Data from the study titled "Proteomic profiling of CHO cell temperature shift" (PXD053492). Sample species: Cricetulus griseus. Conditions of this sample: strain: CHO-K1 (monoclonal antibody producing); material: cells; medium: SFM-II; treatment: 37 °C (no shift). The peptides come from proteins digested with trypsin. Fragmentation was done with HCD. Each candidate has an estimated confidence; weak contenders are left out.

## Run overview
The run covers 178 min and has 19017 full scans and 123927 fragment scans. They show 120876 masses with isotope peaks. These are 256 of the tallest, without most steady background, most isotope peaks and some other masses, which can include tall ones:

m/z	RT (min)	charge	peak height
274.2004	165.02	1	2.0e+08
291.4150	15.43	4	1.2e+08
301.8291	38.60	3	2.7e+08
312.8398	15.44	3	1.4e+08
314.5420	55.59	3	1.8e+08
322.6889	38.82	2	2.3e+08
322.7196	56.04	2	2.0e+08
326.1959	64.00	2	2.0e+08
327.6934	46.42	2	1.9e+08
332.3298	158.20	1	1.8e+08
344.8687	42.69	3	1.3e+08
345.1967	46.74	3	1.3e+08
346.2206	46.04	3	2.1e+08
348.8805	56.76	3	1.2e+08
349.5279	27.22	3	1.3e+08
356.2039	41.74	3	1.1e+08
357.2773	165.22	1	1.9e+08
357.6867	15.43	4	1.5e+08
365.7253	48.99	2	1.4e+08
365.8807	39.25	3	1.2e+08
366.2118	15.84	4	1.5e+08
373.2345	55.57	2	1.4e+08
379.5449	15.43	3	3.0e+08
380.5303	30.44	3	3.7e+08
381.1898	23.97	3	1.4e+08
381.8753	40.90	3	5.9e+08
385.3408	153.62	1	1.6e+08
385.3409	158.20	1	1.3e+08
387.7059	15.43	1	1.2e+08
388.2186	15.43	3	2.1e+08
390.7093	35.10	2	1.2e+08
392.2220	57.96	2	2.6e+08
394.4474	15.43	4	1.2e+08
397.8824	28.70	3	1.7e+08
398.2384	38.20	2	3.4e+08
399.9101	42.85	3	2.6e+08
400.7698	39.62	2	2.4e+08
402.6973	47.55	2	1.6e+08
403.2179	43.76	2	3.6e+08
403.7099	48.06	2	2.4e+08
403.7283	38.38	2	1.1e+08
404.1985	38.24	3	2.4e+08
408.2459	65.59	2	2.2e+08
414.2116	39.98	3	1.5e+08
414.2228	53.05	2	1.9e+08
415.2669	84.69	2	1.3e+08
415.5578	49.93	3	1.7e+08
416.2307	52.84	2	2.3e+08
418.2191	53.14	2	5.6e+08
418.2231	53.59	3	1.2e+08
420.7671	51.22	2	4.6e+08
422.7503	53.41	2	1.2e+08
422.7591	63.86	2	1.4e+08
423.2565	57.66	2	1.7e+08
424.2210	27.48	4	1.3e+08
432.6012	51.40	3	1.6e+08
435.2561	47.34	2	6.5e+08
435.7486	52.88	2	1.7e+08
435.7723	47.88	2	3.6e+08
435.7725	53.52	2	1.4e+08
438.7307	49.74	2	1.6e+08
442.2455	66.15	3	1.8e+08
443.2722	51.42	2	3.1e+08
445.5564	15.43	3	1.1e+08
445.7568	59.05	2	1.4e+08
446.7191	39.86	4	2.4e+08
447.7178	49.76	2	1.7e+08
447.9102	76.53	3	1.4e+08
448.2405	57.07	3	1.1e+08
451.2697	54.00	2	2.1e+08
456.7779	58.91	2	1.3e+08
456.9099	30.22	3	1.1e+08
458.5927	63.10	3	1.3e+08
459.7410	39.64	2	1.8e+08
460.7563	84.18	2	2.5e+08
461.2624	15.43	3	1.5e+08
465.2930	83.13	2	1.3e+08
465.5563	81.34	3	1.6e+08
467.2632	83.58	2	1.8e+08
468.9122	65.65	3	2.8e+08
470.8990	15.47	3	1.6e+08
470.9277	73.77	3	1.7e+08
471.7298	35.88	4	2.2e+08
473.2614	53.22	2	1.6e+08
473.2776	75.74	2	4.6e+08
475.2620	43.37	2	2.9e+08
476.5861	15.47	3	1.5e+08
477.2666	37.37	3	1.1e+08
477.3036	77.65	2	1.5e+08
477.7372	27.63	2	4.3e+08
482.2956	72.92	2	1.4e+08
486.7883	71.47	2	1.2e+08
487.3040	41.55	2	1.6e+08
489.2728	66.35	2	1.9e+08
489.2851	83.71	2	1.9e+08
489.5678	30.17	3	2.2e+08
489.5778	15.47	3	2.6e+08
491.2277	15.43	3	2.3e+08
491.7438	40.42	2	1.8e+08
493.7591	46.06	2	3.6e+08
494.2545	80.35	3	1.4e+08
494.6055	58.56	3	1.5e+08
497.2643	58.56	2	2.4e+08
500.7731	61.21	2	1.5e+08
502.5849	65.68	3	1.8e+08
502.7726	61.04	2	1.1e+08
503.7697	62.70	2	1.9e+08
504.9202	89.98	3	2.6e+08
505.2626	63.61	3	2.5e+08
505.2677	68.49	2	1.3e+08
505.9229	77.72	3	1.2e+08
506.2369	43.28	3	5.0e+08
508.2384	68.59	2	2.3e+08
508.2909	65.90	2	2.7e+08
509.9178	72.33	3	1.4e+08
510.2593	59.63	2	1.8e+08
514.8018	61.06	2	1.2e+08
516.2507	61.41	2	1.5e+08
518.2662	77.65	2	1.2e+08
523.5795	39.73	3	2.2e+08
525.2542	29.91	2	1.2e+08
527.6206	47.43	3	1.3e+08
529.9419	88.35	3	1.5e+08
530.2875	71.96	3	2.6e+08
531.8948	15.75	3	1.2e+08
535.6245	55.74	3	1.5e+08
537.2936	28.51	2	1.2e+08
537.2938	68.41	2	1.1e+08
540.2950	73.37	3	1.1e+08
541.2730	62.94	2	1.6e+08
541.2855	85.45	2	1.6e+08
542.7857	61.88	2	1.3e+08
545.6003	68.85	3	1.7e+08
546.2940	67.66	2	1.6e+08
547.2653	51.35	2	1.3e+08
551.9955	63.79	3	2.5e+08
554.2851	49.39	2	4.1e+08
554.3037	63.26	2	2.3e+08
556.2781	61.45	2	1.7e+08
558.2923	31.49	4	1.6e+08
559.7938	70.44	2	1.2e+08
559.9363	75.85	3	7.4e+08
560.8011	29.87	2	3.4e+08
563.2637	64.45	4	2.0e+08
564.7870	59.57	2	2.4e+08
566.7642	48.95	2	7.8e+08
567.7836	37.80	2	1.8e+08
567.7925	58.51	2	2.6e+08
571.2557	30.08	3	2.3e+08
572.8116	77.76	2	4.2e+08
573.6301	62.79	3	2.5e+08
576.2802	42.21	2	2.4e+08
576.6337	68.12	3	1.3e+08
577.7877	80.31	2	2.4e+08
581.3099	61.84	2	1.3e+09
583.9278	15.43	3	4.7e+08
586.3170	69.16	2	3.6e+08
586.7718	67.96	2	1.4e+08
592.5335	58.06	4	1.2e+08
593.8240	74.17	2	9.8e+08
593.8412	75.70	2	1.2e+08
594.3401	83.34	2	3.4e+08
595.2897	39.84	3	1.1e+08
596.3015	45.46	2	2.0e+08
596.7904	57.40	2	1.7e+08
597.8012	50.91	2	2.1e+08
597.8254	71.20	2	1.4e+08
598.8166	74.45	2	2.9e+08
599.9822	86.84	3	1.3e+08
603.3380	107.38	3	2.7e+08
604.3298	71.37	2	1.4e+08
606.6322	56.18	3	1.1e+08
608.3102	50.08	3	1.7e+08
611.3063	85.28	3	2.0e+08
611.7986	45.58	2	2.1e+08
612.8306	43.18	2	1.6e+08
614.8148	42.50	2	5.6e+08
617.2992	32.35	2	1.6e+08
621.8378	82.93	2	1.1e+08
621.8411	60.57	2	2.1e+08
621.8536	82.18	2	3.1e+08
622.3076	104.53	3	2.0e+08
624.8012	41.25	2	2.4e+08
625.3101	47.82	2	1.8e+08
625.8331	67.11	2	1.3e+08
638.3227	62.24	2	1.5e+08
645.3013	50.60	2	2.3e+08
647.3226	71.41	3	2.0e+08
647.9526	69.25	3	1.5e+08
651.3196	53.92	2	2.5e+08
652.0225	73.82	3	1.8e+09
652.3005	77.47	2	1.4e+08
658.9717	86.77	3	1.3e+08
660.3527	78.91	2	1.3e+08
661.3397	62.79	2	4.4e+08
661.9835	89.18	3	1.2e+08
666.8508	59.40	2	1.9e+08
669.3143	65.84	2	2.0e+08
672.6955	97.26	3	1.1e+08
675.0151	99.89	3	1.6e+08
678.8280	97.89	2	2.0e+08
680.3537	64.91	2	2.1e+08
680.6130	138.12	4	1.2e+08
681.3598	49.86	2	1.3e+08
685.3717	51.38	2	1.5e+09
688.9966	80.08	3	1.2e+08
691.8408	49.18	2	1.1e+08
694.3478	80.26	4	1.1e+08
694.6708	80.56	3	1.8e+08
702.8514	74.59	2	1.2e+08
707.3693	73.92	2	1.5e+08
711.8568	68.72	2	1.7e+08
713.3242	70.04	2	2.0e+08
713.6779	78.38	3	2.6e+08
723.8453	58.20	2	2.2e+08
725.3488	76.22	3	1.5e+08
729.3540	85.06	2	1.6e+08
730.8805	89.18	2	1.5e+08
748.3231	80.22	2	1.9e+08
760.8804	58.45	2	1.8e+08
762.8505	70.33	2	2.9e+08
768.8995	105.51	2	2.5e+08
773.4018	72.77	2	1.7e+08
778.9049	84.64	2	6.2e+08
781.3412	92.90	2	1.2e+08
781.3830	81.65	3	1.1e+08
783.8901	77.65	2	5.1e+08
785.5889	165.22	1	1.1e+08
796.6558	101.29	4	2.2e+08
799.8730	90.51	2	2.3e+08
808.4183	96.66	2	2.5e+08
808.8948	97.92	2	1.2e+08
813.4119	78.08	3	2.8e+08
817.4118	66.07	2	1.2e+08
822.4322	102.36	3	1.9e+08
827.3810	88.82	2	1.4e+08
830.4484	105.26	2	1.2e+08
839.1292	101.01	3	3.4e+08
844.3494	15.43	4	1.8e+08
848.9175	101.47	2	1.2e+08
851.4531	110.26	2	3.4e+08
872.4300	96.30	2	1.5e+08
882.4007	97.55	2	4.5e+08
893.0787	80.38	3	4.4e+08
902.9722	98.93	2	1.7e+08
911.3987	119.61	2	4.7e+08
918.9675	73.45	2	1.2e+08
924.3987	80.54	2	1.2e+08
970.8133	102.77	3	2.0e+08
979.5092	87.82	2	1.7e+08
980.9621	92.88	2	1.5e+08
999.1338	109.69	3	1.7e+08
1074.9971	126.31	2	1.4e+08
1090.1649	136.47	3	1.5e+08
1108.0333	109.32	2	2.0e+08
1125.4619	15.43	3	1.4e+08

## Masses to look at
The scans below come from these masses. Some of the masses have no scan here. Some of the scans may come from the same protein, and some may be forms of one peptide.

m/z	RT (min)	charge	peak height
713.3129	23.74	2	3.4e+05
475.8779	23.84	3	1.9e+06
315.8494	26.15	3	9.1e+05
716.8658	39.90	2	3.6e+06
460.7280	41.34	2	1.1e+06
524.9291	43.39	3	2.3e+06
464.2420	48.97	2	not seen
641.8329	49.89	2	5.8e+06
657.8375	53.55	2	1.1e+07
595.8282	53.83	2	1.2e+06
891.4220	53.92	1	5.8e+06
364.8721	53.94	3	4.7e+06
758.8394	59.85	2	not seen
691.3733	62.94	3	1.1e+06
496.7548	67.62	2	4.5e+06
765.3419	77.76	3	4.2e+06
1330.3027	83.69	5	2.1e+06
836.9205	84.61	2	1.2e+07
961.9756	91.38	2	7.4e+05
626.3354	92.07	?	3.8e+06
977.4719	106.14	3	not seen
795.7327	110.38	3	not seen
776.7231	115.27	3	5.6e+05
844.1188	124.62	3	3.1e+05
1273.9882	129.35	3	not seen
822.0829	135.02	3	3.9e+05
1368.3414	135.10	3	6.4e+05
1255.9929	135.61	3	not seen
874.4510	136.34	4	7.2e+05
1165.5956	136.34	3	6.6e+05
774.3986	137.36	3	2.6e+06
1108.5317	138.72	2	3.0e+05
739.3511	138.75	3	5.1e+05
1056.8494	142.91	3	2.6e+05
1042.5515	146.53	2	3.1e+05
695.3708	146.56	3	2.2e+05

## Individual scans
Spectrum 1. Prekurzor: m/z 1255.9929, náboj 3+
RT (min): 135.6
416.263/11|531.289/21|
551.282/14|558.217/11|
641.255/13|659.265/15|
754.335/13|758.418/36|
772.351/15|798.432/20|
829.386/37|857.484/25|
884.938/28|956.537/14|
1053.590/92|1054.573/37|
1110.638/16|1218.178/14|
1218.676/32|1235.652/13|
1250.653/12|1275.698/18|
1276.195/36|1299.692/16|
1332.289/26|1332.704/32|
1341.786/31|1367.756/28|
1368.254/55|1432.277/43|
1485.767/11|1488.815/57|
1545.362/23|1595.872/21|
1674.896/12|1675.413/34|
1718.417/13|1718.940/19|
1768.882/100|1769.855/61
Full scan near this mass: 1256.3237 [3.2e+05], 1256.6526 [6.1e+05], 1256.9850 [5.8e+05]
Peak labels: no ion series assigned
Likeliest peptide: unidentified
Several fragments fit a peptide of similar m/z: FMPEPNLPPLVLYDATSLPADADSQQVVNIDQLR (3+, m/z 1256.30): y3 416.263, y4 531.289, y6 758.418, b7 829.386, y7 857.484, b11 1235.652, y13 1485.767, y16 1768.882

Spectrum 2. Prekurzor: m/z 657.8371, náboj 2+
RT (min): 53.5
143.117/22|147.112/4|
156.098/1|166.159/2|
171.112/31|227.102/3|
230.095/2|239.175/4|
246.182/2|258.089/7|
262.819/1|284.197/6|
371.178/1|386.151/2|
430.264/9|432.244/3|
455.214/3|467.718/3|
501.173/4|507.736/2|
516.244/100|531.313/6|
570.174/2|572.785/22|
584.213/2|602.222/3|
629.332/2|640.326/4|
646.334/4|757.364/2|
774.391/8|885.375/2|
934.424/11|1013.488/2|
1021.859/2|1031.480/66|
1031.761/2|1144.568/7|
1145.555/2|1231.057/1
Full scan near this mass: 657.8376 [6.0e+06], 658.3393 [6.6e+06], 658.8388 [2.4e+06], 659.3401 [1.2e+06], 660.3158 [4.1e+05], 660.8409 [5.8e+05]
Peak labels: y9++ 516.244, y9 1031.480, b2 171.112, y10++ 572.785, a2 143.117, y8 934.424, y4 430.264, y7 774.391, PC[+57.0215] internal 258.089, y10 1144.568, y5 531.313, b3 284.197, PC[+57.0215]QD internal 501.173, y1 147.112, y6 646.334, y8++ 467.718, PC[+57.0215]QDT internal 602.222, PC[+57.0215]-CO internal 230.095, y9-NH3++ 507.736, PC[+57.0215]Q internal 386.151, y7-NH3 757.364, y2 246.182
Likeliest peptide: AVLPC[+57.0215]QDTPSVK, probability 0.99
Source protein: Leukotriene A(4) hydrolase (Lta4h, A0A3L7IHY9)

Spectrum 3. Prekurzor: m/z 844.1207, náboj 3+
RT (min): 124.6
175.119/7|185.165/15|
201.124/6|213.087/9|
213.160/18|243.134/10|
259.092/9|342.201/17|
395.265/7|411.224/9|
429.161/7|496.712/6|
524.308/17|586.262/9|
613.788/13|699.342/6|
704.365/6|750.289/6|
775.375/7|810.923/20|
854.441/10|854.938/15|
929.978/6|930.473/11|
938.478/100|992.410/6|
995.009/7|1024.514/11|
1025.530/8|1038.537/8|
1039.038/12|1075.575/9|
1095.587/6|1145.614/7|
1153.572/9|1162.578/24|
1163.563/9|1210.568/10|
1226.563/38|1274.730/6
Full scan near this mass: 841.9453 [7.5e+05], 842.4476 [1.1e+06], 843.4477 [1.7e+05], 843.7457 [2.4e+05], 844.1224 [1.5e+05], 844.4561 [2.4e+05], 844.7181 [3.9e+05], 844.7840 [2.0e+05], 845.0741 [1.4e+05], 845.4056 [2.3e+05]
Peak labels: y17++ 938.478, y14++ 810.923, b2 213.160, b5-H2O 524.308, b3 342.201, y15++ 13C 854.938, a2 185.165, y19++ 13C 1039.038, y17-NH3++ 13C 930.473, LE internal 243.134, y15++ 854.441, y9 1025.530, y19++ 1038.537, y18++ 995.009, y1 175.119, LS internal 201.124, y6 704.365, y17-NH3++ 929.978
Likeliest peptide: VLELSIPASPEQIQHLASEIAER, probability 0.90
Source protein: Laminin subunit beta-2 (Lamb2, G3IB69)

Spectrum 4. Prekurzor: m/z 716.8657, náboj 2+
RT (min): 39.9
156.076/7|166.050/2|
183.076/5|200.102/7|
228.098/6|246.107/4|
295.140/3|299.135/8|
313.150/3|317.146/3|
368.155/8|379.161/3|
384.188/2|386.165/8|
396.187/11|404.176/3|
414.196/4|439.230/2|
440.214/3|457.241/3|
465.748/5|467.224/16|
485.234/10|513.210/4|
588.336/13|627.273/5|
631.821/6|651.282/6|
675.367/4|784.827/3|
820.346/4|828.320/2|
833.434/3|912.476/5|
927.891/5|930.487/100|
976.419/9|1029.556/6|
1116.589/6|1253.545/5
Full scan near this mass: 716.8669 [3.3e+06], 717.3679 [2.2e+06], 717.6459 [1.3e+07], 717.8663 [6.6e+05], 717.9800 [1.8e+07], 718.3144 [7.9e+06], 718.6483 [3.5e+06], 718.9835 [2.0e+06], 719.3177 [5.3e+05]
Peak labels: y10 930.487, y6 588.336, b6-H2O 485.234, b4-H2O 299.135, b5-H2O 386.165, y11 1029.556, b3-H2O 228.098, y12 1116.589, y10++ 465.748, y10-H2O 912.476, y7 675.367, b3 246.107, b5 404.176, y9 833.434, b4 317.146, PSASP internal 440.214, ASPG internal 313.150
Likeliest peptide: SGTASVPSASPGTSVK, probability 0.90
Source protein: Dynein light intermediate chain (A0A8C2N2Z5)

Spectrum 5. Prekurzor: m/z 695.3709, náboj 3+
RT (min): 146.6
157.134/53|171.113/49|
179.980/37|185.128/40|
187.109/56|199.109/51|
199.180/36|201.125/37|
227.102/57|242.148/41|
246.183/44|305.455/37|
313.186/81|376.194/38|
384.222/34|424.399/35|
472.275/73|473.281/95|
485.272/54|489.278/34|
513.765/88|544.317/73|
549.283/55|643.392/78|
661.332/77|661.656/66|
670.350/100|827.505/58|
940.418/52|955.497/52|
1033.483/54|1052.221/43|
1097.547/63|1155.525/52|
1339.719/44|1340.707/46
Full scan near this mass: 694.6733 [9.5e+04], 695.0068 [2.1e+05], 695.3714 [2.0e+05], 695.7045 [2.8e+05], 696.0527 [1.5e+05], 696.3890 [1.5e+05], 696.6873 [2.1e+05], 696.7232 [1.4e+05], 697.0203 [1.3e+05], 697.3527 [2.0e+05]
Peak labels: b3 313.186, b12 1097.547, y2 187.109, b5 485.272, a2 157.134, b10 955.497, b2 185.128, b4 384.222
Likeliest peptide: ALQATGGDIQAALELIFAGGAP, probability 0.90
Source protein: Ubiquitin-like protein 7 (Ubl7, G3HEH6)

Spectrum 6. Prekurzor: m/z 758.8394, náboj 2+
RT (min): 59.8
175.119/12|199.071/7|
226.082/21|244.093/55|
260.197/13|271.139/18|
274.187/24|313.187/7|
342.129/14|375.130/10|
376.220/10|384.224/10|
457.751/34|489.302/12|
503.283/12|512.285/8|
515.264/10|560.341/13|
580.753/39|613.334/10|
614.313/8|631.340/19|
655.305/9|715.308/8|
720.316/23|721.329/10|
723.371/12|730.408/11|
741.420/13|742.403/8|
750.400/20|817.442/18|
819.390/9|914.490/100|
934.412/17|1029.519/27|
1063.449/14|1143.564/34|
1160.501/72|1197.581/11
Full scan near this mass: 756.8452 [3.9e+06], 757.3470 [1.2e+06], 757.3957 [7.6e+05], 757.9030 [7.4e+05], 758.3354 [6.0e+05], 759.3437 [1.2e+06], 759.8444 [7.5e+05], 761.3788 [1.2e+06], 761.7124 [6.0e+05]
Peak labels: y10 1160.501, b2 244.093, y10++ 580.753, y2 274.187, y6 720.316, b2-H2O 226.082, y8 934.412, y9 1063.449, PED internal 342.129, y1 175.119, y7 819.390
Likeliest peptide: ENLPEDVSEDDVR, probability 0.99
Source protein: Peroxisomal ATPase PEX1 (PEX1, G3GXG9)

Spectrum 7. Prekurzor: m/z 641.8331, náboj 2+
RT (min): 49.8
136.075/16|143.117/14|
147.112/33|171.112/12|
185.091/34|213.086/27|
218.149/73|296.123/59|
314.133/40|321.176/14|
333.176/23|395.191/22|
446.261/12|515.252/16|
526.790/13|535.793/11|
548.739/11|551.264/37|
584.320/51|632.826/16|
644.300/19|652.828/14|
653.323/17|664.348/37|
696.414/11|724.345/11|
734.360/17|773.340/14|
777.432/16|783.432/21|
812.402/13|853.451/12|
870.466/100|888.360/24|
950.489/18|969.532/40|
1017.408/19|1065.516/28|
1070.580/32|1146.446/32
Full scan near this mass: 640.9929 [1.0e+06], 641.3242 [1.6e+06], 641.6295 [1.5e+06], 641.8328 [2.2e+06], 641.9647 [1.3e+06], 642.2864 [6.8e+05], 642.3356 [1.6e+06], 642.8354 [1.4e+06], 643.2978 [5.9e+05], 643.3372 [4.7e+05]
Peak labels: y8 870.466, y2 218.149, b3-H2O 296.123, y11++ 584.320, b3 314.133, y9 969.532, a2 185.091, y1 147.112, y10 1070.580, b10 1065.516, b2 213.086, y3 333.176, b4-H2O 395.191, y7 783.432, b9 950.489, p-H2O++ 632.826, y10-H2O++ 526.790, y4 446.261, y10++ 535.793
Likeliest peptide: DPTVSSHLIDAK, probability 0.99
Source protein: Glutathione S-transferase omega (Gsto1, A0A9J7FQF3)

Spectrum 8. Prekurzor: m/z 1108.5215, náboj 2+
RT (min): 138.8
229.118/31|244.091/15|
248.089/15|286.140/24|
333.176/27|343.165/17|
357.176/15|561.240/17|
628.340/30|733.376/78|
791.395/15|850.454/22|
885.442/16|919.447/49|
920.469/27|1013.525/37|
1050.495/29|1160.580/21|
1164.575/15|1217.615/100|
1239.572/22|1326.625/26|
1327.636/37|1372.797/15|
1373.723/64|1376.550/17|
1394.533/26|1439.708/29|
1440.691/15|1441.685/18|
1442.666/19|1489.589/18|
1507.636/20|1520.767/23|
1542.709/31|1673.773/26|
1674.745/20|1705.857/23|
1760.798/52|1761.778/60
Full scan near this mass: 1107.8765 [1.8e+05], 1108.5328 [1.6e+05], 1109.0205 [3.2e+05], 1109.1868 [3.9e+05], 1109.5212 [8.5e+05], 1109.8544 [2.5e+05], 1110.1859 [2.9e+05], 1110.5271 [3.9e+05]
Peak labels: y5 733.376, y13 1760.798, y6 919.447, y9 13C 1327.636, y11 1542.709, y7 1050.495, y9 1326.625, y12 1673.773, b3 286.140, y10 1441.685, GDA internal 244.091, b4 357.176
Likeliest peptide: IGDAVSMTDYLMWPWFQR, probability 0.99
Source protein: Glutathione S-transferase omega (Gsto1, A0A9J7FQF3)
Probable co-eluting peptide: MTEAQEDGQSTSELIGQFGVGFYSAFLVADK (3+, m/z 1109.19): y3 333.176, y9 1013.525, y11 1217.615, b13 1394.533, y14 1520.767, y16 1705.857

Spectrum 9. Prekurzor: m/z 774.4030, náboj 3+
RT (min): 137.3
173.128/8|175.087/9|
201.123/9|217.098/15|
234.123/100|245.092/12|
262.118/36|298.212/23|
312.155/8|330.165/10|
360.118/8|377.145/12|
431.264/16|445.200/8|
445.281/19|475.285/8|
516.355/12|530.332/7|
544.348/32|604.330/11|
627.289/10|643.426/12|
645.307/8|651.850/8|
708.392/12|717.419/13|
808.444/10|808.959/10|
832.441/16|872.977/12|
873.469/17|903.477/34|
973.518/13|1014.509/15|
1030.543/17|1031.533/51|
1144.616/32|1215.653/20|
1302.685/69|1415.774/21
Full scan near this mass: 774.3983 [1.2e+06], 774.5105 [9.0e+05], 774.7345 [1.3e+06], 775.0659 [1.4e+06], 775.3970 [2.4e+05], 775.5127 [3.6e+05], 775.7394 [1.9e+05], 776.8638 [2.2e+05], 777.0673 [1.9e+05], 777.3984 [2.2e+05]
Peak labels: a2 234.123, y12 1302.685, y9 1031.533, b2 262.118, y8 903.477, y10 1144.616, y13 1415.774, y11 1215.653, y19++ 1030.543, y7 832.441, y9-NH3 1014.509, y6 717.419, b2-NH3 245.092, b3 377.145, y16++ 872.977, y13++ 708.392, y5 604.330, SLE internal 330.165, y15++ 808.444, SL internal 201.123, SLE-H2O internal 312.155, y4 475.285, b3-NH3 360.118, SL-CO internal 173.128, y12++ 651.850
Likeliest peptide: NFDSLESLISAIQADIEEAKK, probability 0.90
Source protein: Riboflavin kinase (Rfk, A0A8C2LZT1)

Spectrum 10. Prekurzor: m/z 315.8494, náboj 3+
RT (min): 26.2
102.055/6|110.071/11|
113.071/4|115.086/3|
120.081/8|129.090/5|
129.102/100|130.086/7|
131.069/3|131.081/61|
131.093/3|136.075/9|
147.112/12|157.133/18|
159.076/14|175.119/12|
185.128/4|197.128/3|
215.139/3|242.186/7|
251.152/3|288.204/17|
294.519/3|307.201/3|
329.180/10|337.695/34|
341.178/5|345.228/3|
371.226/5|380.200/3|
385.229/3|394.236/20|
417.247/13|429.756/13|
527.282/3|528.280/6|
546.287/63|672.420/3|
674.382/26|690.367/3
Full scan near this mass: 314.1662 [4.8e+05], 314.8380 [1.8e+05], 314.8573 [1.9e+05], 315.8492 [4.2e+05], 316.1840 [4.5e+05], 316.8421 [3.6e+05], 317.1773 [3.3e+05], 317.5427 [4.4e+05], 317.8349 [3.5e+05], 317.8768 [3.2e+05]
Peak labels: y4 546.287, a2 131.081, y5++ 337.695, y5 674.382, y6++ 394.236, AL-CO internal 157.133, y2 288.204, b2 159.076, y7++ 429.756, y3 417.247, y1 175.119, y5-NH3++ 329.180, LK internal 242.186, Imm-E 102.055, y4-H2O 528.280, LKE internal 371.226, AL internal 185.128, y6-H2O++ 385.229
Likeliest peptide: SALKEELR, probability 0.99
Source protein: Glutathione S-transferase omega (Gsto1, A0A9J7FQF3)

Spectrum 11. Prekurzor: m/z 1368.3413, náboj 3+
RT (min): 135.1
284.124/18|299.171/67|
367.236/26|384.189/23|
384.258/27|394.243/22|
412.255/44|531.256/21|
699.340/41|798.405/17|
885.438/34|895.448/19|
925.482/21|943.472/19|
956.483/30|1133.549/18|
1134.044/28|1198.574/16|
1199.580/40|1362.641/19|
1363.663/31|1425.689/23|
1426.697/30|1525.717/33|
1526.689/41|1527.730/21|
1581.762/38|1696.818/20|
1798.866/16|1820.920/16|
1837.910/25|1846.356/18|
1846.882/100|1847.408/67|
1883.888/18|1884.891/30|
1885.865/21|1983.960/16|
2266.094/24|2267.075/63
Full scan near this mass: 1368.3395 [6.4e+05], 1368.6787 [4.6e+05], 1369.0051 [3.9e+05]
Peak labels: b3 299.171, b4 412.255, y7 699.340, y12 1199.580, y9 885.438, y14 1525.717, y10 956.483, y18 13C 1884.891, y22++ 13C 1134.044, a4 384.258, b17 1837.910, y22 2266.094, b4-H2O 394.243, b9-H2O 925.482, y13 1362.641, b9 943.472, y18 1883.888, PAD internal 284.124, y22++ 1133.549, y35++ 1846.356, y8 798.405, b17-NH3 1820.920
Likeliest peptide: QLGIPTAN[+0.9840]FPEQVVDNLPADVSTGIYYGWASVGSGDVHK, probability 0.60 or QLGIPTANFPEQVVDNLPADVSTGIYYGWASVGSGDVHK at M+1, probability 0.15 or QLGIPTANFPEQVVDN[+0.9840]LPADVSTGIYYGWASVGSGDVHK, probability 0.05
Source protein: Riboflavin kinase (Rfk, A0A8C2LZT1), if the peptide is right

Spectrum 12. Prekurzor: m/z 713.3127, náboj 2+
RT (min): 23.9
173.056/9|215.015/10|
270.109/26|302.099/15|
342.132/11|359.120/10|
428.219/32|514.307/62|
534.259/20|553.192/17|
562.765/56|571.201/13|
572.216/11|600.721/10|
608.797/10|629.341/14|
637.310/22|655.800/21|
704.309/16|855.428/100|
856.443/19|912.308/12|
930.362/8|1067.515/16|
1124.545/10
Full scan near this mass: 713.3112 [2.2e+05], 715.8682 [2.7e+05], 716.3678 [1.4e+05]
Peak labels: y7 855.428, y4 514.307, y10++ 562.765, y7++ 428.219, GPD internal 270.109, y12++ 655.800, y9++ 534.259, b6-H2O 553.192, y9 1067.515, p-H2O++ 704.309, b3 302.099, y5 629.341, b6 571.201, b9 912.308, DPE internal 342.132, y10 1124.545, b4 359.120, b2 173.056
Likeliest peptide: DGEGPDPEDPNRK, probability 0.99
Source protein: Leukotriene A(4) hydrolase (Lta4h, A0A3L7IHY9)

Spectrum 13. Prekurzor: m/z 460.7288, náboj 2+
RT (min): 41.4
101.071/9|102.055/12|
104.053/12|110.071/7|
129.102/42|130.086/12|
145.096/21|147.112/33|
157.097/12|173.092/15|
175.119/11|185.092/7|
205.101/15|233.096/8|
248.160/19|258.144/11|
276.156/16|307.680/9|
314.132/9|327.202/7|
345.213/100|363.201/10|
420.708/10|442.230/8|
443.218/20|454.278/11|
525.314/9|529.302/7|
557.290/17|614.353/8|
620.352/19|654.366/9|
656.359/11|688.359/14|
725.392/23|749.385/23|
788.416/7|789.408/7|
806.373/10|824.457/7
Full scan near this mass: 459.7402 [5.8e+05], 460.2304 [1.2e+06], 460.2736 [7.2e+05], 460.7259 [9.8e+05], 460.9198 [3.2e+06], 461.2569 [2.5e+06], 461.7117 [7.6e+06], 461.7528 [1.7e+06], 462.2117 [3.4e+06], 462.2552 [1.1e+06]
Peak labels: y4-NH3 443.218, a2 205.101, y6 688.359, Imm-M 104.053, y1 175.119, y3 363.201, b2 233.096
Likeliest peptide: TMIDPTSR, probability 0.35
Source protein: Beta-parvin isoform X2 (Parvb, A0A9J7JBU9), if the peptide is right
Probable co-eluting peptide: KLDEAVAEAHLGK (3+, m/z 460.92): y1 147.112, y4 454.278, y5 525.314, b5 557.290, b6 656.359, y7 725.392, y8 824.457

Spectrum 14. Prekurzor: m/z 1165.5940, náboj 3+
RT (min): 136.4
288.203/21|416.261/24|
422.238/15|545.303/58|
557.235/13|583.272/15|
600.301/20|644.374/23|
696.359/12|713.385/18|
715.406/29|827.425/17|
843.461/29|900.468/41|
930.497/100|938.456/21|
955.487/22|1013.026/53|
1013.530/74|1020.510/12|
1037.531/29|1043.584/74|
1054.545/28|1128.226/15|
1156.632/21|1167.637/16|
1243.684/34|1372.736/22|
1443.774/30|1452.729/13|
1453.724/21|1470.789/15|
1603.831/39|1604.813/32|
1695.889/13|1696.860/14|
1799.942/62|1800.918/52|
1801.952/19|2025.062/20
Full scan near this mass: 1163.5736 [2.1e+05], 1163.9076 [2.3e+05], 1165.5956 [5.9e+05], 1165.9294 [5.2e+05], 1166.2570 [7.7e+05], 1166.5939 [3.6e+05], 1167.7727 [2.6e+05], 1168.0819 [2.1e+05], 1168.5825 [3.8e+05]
Peak labels: y8 930.497, y18++ 13C 1013.530, y9 1043.584, y16 1799.942, y4 545.303, y18++ 1013.026, y16++ 900.468, y14 1603.831, y11 1243.684, y13 1443.774, b9-NH3 1037.531, y6 715.406, y7 843.461, b9 1054.545, y3 416.261, y5 644.374, y12 1372.736, b8 955.487, y2 288.203, b13-NH3 1453.724, b8-NH3 938.456, b5 600.301, y18 2025.062, b6 713.385, b7 827.425, b10 1167.637, b5-NH3 583.272, y7++ 422.238, PVC[+57.0215]AE internal 557.235, b15 1695.889, b13-H2O 1452.729, b6-NH3 696.359
Likeliest peptide: QTEQLLNQVLSSEPQPVC[+57.0215]AESLLSQAVEQLR, probability 0.99
Source protein: Pleckstrin homology domain containing, family O member 2 (Plekho2, A0A3L7HVZ0)

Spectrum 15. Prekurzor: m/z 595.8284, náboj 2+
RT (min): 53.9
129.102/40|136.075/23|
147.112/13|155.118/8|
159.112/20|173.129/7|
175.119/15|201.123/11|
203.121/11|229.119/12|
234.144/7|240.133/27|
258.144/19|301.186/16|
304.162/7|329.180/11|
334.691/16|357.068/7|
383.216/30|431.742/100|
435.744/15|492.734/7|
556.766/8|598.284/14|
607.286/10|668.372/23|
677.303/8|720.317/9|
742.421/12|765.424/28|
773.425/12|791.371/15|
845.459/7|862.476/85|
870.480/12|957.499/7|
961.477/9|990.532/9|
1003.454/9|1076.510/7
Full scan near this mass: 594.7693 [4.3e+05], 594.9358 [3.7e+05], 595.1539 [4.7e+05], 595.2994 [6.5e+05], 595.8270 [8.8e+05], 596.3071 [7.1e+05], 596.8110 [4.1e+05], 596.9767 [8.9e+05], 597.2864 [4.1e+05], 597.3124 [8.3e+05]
Peak labels: y8++ 431.742, y8 862.476, y7++ 383.216, y7 765.424, b3-H2O 240.133, y6 668.372, b3 258.144, a4 301.186, y6++ 334.691, y1 175.119, b2 201.123, b4 329.180, y10 990.532, a2 173.129
Likeliest peptide: LSGAPPPPEGLR, probability 0.99
Source protein: Conserved oligomeric Golgi complex subunit 4 (Cog4, G3HAF3)

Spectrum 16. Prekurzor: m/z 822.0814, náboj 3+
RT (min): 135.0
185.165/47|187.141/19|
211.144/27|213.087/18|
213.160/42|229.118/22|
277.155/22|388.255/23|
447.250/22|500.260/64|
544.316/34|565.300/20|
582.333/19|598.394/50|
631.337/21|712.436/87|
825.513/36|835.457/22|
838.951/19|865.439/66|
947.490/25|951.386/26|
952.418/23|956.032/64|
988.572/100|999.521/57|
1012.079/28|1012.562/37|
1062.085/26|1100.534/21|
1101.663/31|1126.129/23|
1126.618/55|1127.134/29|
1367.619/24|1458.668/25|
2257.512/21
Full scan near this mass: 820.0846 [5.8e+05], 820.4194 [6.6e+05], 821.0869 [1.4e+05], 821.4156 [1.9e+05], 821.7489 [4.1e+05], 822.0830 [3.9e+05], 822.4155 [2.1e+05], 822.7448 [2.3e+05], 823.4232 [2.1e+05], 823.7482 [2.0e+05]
Peak labels: y8 988.572, y6 712.436, y5 598.394, y7 825.513, y9 1101.663, b8 951.386, y3 388.255
Likeliest peptide: FSDLTEEEFYTIYLNPLLQK at M+1, probability 0.90
Source protein: Cathepsin F (Ctsf, G3I4K2)

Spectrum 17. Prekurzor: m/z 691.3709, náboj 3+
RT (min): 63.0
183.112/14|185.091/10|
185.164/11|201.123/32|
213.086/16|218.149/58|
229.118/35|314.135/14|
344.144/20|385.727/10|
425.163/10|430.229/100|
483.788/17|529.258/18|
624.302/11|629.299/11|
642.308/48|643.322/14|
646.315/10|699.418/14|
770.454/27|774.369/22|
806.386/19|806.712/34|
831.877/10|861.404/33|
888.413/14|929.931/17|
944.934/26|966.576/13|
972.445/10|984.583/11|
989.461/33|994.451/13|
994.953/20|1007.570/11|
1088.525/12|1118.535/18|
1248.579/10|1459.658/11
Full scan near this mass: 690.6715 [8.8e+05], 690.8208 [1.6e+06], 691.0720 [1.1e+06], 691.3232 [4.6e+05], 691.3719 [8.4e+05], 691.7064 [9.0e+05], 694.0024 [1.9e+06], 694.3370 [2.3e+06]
Peak labels: y8 989.461, y7 861.404, b8 770.454, y6 774.369, b10-H2O++ 483.788, y11-NH3++ 643.322, b7 699.418, b10-H2O 966.576, y9 1088.525, b10 984.583, y5-NH3 629.299, b8++ 385.727, y8-NH3 972.445, y5 646.315
Likeliest peptide: RVLTGTAALTVQSQEDNLR, probability 0.90
Source protein: Leukotriene A(4) hydrolase (Lta4h, A0A3L7IHY9)

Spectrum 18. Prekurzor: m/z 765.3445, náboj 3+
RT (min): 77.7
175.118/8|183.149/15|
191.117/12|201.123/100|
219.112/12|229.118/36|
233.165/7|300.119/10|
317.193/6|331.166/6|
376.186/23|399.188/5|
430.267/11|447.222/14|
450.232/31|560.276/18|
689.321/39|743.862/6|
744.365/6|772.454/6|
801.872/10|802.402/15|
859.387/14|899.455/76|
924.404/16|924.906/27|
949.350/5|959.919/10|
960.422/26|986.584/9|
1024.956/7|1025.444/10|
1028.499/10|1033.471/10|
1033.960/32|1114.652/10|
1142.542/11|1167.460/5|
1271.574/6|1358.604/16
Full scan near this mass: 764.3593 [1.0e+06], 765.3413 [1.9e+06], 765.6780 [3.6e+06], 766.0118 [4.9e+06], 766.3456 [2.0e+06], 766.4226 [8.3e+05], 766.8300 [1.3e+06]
Peak labels: a2 201.123, y8 899.455, y6 689.321, b2 229.118, y8++ 450.232, b16++ 924.906, b3 376.186, y5 560.276, y12 1358.604, y16++ 924.404, y7 802.402, b4 447.222, FA internal 219.112, FA-CO internal 191.117, y10 1142.542, y17++ 959.919, y18++ 1033.471, y9 1028.499, y1 175.118, y13++ 13C 744.365, y11 1271.574, y3 317.193, y13++ 743.862
Likeliest peptide: DIFAMDDKSENEPIENEAAR, probability 0.99
Source protein: Succinate--CoA ligase [GDP-forming] subunit beta, mitochondrial (SUCLG2, A0A061I209)
Probable co-eluting peptide: DTTVQTLTLQPSVK (2+, m/z 765.92): y4 430.267, y7 772.454, y9 986.584, y10 1114.652

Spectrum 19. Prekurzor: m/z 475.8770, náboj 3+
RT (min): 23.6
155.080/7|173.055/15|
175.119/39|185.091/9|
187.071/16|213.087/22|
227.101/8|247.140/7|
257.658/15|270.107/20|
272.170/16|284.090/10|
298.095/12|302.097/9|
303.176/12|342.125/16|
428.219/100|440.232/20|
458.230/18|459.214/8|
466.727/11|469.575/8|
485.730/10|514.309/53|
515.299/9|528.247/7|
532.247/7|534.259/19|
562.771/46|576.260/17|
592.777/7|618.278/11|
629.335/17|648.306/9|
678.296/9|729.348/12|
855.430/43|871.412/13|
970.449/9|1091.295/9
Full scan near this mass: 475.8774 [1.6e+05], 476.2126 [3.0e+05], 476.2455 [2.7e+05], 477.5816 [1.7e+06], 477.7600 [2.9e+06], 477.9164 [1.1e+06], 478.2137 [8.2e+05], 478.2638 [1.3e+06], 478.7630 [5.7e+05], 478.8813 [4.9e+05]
Same neutral mass as scan 12, in a different charge state and at about the same time. Shared peaks include scan 12's b2, b3, y4, y5, y7, y7++, y9++ and y10++.
Peak labels: y7++ 428.219, y4 514.309, y10++ 562.771, y7 855.430, PD internal 213.087, GPD internal 270.107, y9++ 534.259, y5 629.335, GE internal 187.071, b2 173.055, y4++ 257.658, y8++ 485.730, b3-H2O 284.090, y8 970.449, PD-CO internal 185.091, b3 302.097, PE internal 227.101, GP internal 155.080
Likeliest peptide: DGEGPDPEDPNRK, probability 0.99
Source protein: Leukotriene A(4) hydrolase (Lta4h, A0A3L7IHY9)

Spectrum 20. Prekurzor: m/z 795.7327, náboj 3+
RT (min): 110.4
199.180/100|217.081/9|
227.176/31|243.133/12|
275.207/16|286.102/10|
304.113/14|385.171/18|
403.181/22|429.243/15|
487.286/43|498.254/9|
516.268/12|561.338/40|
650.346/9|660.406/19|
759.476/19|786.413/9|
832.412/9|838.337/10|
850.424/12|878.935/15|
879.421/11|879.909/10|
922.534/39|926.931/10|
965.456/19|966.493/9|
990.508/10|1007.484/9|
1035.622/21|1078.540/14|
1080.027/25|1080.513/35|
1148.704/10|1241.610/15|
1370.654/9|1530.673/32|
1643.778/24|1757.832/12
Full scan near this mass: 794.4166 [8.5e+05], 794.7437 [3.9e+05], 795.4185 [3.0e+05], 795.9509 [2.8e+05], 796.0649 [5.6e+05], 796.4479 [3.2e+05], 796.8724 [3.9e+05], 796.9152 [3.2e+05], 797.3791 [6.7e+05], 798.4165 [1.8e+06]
Peak labels: a2 199.180, y4 487.286, y12 1530.673, b2 227.176, y18++ 1080.027, y13 1643.778, SESV internal 403.181, y8 965.456, y2 275.207, y10 1241.610, y14++ 878.935, SES internal 304.113, y9 1078.540, y7 850.424, SES-H2O internal 286.102, SE internal 217.081, y5 650.346, y7-H2O 832.412, y11 1370.654
Likeliest peptide: LISESVIIC[+57.0215]EYLDEAYPDKK, probability 0.99
Source protein: Glutathione S-transferase omega (Gsto1, A0A9J7FQF3)

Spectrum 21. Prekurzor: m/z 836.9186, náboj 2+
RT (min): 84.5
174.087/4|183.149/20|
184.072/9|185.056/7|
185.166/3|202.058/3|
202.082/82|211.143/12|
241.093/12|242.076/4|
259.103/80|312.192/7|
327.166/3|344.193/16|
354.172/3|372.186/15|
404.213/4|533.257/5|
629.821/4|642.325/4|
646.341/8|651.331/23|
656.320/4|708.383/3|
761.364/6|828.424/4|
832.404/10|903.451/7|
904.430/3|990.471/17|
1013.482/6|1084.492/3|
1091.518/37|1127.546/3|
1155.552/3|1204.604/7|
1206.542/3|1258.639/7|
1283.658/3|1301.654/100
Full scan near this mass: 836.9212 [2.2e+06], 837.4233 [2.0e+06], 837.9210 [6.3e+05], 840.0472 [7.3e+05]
Peak labels: y13 1301.654, b2 202.082, b3 259.103, y11 1091.518, y13++ 651.331, LP-CO internal 183.149, y10 990.471, a4 344.193, b4 372.186, LP internal 211.143, b3-H2O 241.093, y8 832.404, b2-H2O 184.072, y6 646.341, PIT internal 312.192, b2-NH3 185.056, y12 1204.604, y7 761.364, y5 533.257, y13-H2O++ 642.325, b3-NH3 242.076, y4 404.213, a2 174.087, b4-H2O 354.172
Likeliest peptide: NSGLPITSAADLEDAAK, probability 0.99
Source protein: Succinate--CoA ligase [GDP-forming] subunit beta, mitochondrial (SUCLG2, A0A061I209)

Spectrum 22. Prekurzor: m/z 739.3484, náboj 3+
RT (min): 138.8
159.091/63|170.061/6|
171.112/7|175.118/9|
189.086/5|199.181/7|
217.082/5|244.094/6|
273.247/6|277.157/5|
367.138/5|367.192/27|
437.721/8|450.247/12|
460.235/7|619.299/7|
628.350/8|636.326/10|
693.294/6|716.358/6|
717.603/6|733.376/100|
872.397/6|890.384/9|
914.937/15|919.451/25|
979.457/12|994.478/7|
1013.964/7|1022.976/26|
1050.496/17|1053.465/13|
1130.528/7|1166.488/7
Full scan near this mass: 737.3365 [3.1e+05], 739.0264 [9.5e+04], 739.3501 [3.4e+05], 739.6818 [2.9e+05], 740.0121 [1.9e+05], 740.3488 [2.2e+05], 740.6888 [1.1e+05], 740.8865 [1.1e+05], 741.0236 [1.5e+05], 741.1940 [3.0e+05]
The same neutral mass as scan 8, in a different charge state and at about the same time. Recurring here: scan 8's y5, y6 and y7.
Peak labels: y5 733.376, Imm-W 159.091, y5++ 367.192, y6 919.451, y7 1050.496, b10 1053.465, y3 450.247, y4 636.326, y1 175.118, b9 890.384, b2 171.112, y6++ 460.235, y4-NH3 619.299, GDA internal 244.094, y5-NH3 716.358, b9-H2O 872.397, TD-CO internal 189.086, TD internal 217.082
Likeliest peptide: IGDAVSMTDYLMWPWFQR, probability 0.99
Source protein: Glutathione S-transferase omega (Gsto1, A0A9J7FQF3)

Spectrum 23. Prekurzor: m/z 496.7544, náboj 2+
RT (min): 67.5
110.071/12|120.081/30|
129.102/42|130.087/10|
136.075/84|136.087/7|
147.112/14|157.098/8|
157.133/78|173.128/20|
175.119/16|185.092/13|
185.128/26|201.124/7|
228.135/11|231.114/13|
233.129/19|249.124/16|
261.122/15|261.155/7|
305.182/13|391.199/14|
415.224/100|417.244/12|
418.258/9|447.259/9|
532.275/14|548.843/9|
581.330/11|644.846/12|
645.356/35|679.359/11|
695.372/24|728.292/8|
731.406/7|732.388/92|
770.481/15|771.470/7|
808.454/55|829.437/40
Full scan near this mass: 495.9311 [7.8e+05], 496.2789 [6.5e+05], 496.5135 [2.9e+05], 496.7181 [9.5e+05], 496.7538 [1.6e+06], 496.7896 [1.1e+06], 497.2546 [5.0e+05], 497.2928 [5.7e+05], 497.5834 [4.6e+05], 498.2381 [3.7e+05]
Peak labels: y7++ 415.224, y6 732.388, Imm-Y 136.075, y7 829.437, y5 645.356, SL-CO internal 173.128, a2 233.129, y1 175.119, b2 261.122, y4 532.275, PS internal 185.092, y3 417.244, PS-CO internal 157.098, SL internal 201.124
Likeliest peptide: YPSLDLER, probability 0.99
Source protein: Heterochromatin protein 1-binding protein 3 (Hp1bp3, G3I486)

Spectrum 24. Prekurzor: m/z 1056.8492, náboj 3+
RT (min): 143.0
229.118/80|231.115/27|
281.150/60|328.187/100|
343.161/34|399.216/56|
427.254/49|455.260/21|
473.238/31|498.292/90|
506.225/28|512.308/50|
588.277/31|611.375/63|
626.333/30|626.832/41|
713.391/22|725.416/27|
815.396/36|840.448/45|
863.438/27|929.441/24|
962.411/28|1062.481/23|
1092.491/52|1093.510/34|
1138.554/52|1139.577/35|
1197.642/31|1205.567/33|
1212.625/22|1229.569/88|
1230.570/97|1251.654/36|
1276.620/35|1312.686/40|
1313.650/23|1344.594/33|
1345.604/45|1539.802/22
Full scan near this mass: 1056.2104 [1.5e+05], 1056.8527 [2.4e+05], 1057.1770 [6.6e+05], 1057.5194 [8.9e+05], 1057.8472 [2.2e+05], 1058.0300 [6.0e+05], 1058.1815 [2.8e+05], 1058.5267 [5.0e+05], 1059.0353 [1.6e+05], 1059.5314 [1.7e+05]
Peak labels: y10 13C 1230.570, y10 1229.569, y11 13C 1345.604, b11 1251.654, y11 1344.594, y4 588.277, y7 962.411, b4 455.260
Likeliest peptide: VINQPDQTLEILMSELDPAVMDQFYMK, probability 0.90
Source protein: S-adenosylmethionine decarboxylase proenzyme (Amd1, A0A8C2LSD4)

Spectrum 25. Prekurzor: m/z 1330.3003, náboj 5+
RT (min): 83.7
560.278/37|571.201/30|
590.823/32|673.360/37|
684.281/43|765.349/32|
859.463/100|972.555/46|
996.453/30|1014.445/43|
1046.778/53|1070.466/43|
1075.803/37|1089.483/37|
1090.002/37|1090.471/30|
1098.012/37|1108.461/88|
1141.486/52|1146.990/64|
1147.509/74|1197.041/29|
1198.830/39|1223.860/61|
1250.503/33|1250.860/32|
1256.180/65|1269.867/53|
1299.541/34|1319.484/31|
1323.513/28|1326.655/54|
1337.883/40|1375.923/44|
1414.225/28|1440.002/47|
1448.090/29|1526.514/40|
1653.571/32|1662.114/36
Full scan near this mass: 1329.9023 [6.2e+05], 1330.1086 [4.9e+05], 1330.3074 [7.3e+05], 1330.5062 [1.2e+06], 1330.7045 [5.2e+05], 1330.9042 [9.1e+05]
Peak labels: no ion series assigned
Likeliest peptide: unknown

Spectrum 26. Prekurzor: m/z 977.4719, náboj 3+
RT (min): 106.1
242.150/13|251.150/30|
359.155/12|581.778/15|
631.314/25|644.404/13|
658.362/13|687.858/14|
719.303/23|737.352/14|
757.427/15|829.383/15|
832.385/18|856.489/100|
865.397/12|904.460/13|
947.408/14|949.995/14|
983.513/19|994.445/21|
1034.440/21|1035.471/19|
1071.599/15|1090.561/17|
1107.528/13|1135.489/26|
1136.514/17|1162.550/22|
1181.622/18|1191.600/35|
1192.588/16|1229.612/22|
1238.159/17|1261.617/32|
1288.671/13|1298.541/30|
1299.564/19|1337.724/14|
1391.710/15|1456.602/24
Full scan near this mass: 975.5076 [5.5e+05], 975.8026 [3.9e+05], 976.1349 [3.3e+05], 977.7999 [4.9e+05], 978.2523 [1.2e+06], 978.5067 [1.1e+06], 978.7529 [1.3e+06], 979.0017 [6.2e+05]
Peak labels: b11 1261.617, y11 1298.541, y10 1135.489, b11++ 631.314, y13 1456.602, y6 719.303, b10 1162.550, y9 1034.440, y7 832.385, b10++ 581.778, b7 829.383, y8 947.408, b12++ 687.858
Likeliest peptide: YAETHQVYGLVLVSAYTSDLGDENER at M+1, probability 0.90
Source protein: Serine hydrolase RBBP9 (Rbbp9, G3GVW2)

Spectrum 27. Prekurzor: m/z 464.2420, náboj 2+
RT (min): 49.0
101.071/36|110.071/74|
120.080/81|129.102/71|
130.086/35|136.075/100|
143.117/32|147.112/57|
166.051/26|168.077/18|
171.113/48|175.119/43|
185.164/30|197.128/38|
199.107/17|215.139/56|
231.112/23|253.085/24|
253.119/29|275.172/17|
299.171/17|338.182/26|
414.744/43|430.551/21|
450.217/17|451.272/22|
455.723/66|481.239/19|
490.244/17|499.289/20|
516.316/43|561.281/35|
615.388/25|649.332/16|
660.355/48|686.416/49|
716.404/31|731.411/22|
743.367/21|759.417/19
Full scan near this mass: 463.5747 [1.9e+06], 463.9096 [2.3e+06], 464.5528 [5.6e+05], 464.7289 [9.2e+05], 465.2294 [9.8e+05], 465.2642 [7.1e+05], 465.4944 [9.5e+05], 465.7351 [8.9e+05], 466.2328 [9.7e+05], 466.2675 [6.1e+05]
Peak labels: y1-H2O 129.102, p-NH3++ 455.723, y1 147.112, Imm-Q 101.071, y1-NH3 130.086, y4-H2O 499.289, y6 759.417, y2 275.172
Likeliest peptide: [-17.0265]-QGLEELQK, probability 0.90
Source protein: Anthrax toxin receptor 1 (I79_010428, G3HIC3)

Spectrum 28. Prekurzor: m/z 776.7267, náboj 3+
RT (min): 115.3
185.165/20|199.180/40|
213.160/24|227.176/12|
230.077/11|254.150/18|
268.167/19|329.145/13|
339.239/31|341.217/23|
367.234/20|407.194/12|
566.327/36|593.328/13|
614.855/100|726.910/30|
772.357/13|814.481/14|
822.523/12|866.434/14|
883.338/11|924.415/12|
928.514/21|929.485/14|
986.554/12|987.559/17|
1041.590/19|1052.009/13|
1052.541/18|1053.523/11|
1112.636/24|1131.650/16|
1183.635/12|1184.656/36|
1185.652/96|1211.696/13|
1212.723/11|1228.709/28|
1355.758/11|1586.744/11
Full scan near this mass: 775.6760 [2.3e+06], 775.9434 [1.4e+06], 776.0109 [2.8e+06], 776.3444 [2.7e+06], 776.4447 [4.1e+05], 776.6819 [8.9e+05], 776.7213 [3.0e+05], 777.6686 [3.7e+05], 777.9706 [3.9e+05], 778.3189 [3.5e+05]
Peak labels: a2 199.180, b2 227.176, y13 1586.744
Likeliest peptide: LISESVIICEYLDEAYPDKK, probability 0.40
Source protein: Glutathione S-transferase omega (Gsto1, A0A9J7FQF3), if the peptide is right

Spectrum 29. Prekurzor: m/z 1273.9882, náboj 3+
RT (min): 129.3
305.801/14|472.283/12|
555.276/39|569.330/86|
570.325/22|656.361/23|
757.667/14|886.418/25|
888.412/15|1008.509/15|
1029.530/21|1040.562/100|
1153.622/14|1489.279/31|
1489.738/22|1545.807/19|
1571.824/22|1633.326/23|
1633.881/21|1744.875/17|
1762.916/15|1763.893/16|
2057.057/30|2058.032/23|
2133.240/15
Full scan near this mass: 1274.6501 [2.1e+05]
Peak labels: y10 1040.562, y5 569.330, b5 555.276, y20 2057.057, y6 656.361, y15 1571.824, b16-H2O 1744.875, b16 1762.916, y4 472.283
Likeliest peptide: QSEPIPPVNTWEIASLPSTTVTSETLPSSLSPPVEK at M+1, probability 0.55 or QSEPIPPVN[+0.9840]TWEIASLPSTTVTSETLPSSLSPPVEK, probability 0.05
Source protein: Disks large homolog 1 (Dlg1, A0A061I498), if the peptide is right

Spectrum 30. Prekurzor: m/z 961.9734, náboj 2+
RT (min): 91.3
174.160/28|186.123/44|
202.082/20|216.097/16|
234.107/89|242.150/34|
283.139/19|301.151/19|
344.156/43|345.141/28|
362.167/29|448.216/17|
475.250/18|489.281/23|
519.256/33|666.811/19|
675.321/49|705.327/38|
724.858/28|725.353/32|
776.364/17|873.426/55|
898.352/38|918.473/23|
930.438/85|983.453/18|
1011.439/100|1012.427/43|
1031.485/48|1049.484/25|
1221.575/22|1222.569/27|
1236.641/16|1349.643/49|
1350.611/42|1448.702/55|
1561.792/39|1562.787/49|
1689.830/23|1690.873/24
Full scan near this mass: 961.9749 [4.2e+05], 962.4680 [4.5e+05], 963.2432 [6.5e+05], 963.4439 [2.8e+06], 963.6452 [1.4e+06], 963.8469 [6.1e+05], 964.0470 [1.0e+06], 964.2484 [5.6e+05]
Peak labels: b9 1011.439, y2 234.107, b13 1448.702, b12 1349.643, b12++ 675.321, b14 13C 1562.787, y3-H2O 344.156, b14 1561.792, b8 898.352, LQ internal 242.150, b13++ 13C 725.353, y3 362.167, b13++ 724.858, y3-NH3 345.141, b11 13C 1222.569, b15 1689.830, b11 1221.575, b2 202.082, b3 301.151, b12-NH3++ 666.811, b3-H2O 283.139, y4 475.250, y2-H2O 216.097
Likeliest peptide: NSVSEEDHLPLQVLQSQ, probability 0.99
Source protein: Transient receptor potential cation channel subfamily V member 2 (Trpv2, A0A8C2MCB2)

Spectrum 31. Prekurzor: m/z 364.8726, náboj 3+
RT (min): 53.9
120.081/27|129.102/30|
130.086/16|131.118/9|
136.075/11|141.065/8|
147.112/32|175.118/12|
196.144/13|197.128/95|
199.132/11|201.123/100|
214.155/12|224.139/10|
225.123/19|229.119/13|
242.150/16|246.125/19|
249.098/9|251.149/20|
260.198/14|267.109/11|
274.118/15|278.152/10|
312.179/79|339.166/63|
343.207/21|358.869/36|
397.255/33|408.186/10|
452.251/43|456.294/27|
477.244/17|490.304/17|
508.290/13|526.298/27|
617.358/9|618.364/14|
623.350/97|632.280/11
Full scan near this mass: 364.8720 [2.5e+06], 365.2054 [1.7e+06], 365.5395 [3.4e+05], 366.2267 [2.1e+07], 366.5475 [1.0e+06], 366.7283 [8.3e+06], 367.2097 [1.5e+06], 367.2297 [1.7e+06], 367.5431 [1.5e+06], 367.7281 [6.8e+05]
Peak labels: LD-CO internal 201.123, y5 623.350, y5++ 312.179, b3-H2O 339.166, b4-H2O 452.251, p-H2O+++ 358.869, y3 397.255, y1 147.112, y1-H2O 129.102, y4 526.298, HL internal 251.149, b2-NH3 225.123, LPEH internal 477.244, y1-NH3 130.086, b2 242.150, y2 260.198, y4-H2O 508.290, LD internal 229.119, a2 214.155, y3++ 199.132, EH internal 267.109, b2-H2O 224.139, EH-H2O internal 249.098
Likeliest peptide: QLDLPEHLK, probability 0.99
Source protein: Riboflavin kinase (Rfk, A0A8C2LZT1)

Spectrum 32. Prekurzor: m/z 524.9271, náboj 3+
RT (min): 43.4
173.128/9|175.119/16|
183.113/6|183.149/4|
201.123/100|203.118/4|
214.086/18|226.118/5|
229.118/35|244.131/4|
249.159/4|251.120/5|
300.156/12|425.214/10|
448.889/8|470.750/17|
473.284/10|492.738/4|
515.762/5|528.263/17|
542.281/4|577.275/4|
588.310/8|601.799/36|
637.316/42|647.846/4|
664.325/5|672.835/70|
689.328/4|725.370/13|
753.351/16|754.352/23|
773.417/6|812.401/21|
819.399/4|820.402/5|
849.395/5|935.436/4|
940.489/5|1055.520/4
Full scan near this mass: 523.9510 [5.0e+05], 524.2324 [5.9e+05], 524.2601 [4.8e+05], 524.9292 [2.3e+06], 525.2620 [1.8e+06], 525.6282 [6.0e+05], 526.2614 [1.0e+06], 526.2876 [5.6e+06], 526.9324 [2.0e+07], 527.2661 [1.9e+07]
Peak labels: a2 201.123, y12++ 672.835, y11++ 637.316, y10++ 601.799, b2 229.118, y7 812.401, y8++ 470.750, y9++ 528.263, y1 175.119, y6 725.370, b3 300.156, y11+++ 425.214, y4 473.284, y5 588.310, y12-NH3++ 664.325, y8 940.489, y9 1055.520, DK internal 244.131
Likeliest peptide: DLAAFDKSHDQAVR, probability 0.99
Source protein: Leukotriene A(4) hydrolase (Lta4h, A0A3L7IHY9)

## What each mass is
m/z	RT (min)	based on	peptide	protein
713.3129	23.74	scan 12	DGEGPDPEDPNRK	Lta4h
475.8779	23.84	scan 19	DGEGPDPEDPNRK	Lta4h
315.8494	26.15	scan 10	SALKEELR	Gsto1
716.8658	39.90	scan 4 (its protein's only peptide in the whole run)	SGTASVPSASPGTSVK	Dynein light intermediate chain (A0A8C2N2Z5) (rests on one peptide)
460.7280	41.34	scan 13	TMIDPTSR (only a guess)	Parvb, if the peptide is right
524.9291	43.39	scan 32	DLAAFDKSHDQAVR	Lta4h
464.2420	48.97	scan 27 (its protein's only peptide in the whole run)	[-17.0265]-QGLEELQK	Anthrax toxin receptor 1 (G3HIC3) (rests on one peptide)
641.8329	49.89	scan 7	DPTVSSHLIDAK	Gsto1
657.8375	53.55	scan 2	AVLPC[+57.0215]QDTPSVK	Lta4h
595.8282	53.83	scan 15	LSGAPPPPEGLR	Cog4
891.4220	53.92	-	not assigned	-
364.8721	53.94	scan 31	QLDLPEHLK	Rfk
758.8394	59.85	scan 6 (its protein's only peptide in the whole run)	ENLPEDVSEDDVR	PEX1 (rests on one peptide)
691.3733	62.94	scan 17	RVLTGTAALTVQSQEDNLR	Lta4h
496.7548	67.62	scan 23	YPSLDLER	Hp1bp3
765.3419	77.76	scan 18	DIFAMDDKSENEPIENEAAR	SUCLG2
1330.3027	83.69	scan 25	not assigned	-
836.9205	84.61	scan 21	NSGLPITSAADLEDAAK	SUCLG2
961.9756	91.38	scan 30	NSVSEEDHLPLQVLQSQ	Trpv2
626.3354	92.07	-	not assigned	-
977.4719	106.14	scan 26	YAETHQVYGLVLVSAYTSDLGDENER at M+1	Rbbp9
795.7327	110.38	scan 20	LISESVIIC[+57.0215]EYLDEAYPDKK	Gsto1
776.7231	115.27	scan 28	LISESVIICEYLDEAYPDKK (only a guess)	Gsto1, if the peptide is right
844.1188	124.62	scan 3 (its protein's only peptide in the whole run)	VLELSIPASPEQIQHLASEIAER	Lamb2 (rests on one peptide)
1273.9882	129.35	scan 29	QSEPIPPVNTWEIASLPSTTVTSETLPSSLSPPVEK at M+1 (uncertain)	Dlg1, if the peptide is right
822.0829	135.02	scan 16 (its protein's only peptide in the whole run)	FSDLTEEEFYTIYLNPLLQK at M+1	Ctsf (rests on one peptide)
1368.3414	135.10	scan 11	QLGIPTAN[+0.9840]FPEQVVDNLPADVSTGIYYGWASVGSGDVHK (uncertain)	Rfk, if the peptide is right
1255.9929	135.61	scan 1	not assigned	-
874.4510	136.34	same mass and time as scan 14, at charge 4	QTEQLLNQVLSSEPQPVC[+57.0215]AESLLSQAVEQLR	Plekho2
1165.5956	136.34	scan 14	QTEQLLNQVLSSEPQPVC[+57.0215]AESLLSQAVEQLR	Plekho2
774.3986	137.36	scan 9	NFDSLESLISAIQADIEEAKK	Rfk
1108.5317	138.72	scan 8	IGDAVSMTDYLMWPWFQR	Gsto1
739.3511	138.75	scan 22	IGDAVSMTDYLMWPWFQR	Gsto1
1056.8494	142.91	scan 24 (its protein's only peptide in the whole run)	VINQPDQTLEILMSELDPAVMDQFYMK	Amd1 (rests on one peptide)
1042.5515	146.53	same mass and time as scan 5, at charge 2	ALQATGGDIQAALELIFAGGAP	Ubl7
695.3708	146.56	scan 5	ALQATGGDIQAALELIFAGGAP	Ubl7

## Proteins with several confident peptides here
- Scans 2, 12, 17, 19 and 32: 4 peptides of Leukotriene A(4) hydrolase (Lta4h, A0A3L7IHY9). These scans cover residues 33-51, 143-154, 176-188 and 574-587 of its 611 residues.
- Scans 7, 8, 10, 20 and 22: 4 peptides of Glutathione S-transferase omega (Gsto1, A0A9J7FQF3). These scans cover residues 82-101, 139-146, 165-182 and 208-219 of its 240 residues. Scan 28 may belong here too.
- Scans 9 and 31: 2 peptides of Riboflavin kinase (Rfk, A0A8C2LZT1). These scans cover residues 108-137 of its 155 residues. Scan 11 may belong here too.
- Scans 18 and 21: 2 peptides of Succinate--CoA ligase [GDP-forming] subunit beta, mitochondrial (SUCLG2, A0A061I209). These scans cover residues 319-338 and 454-470 of its 479 residues.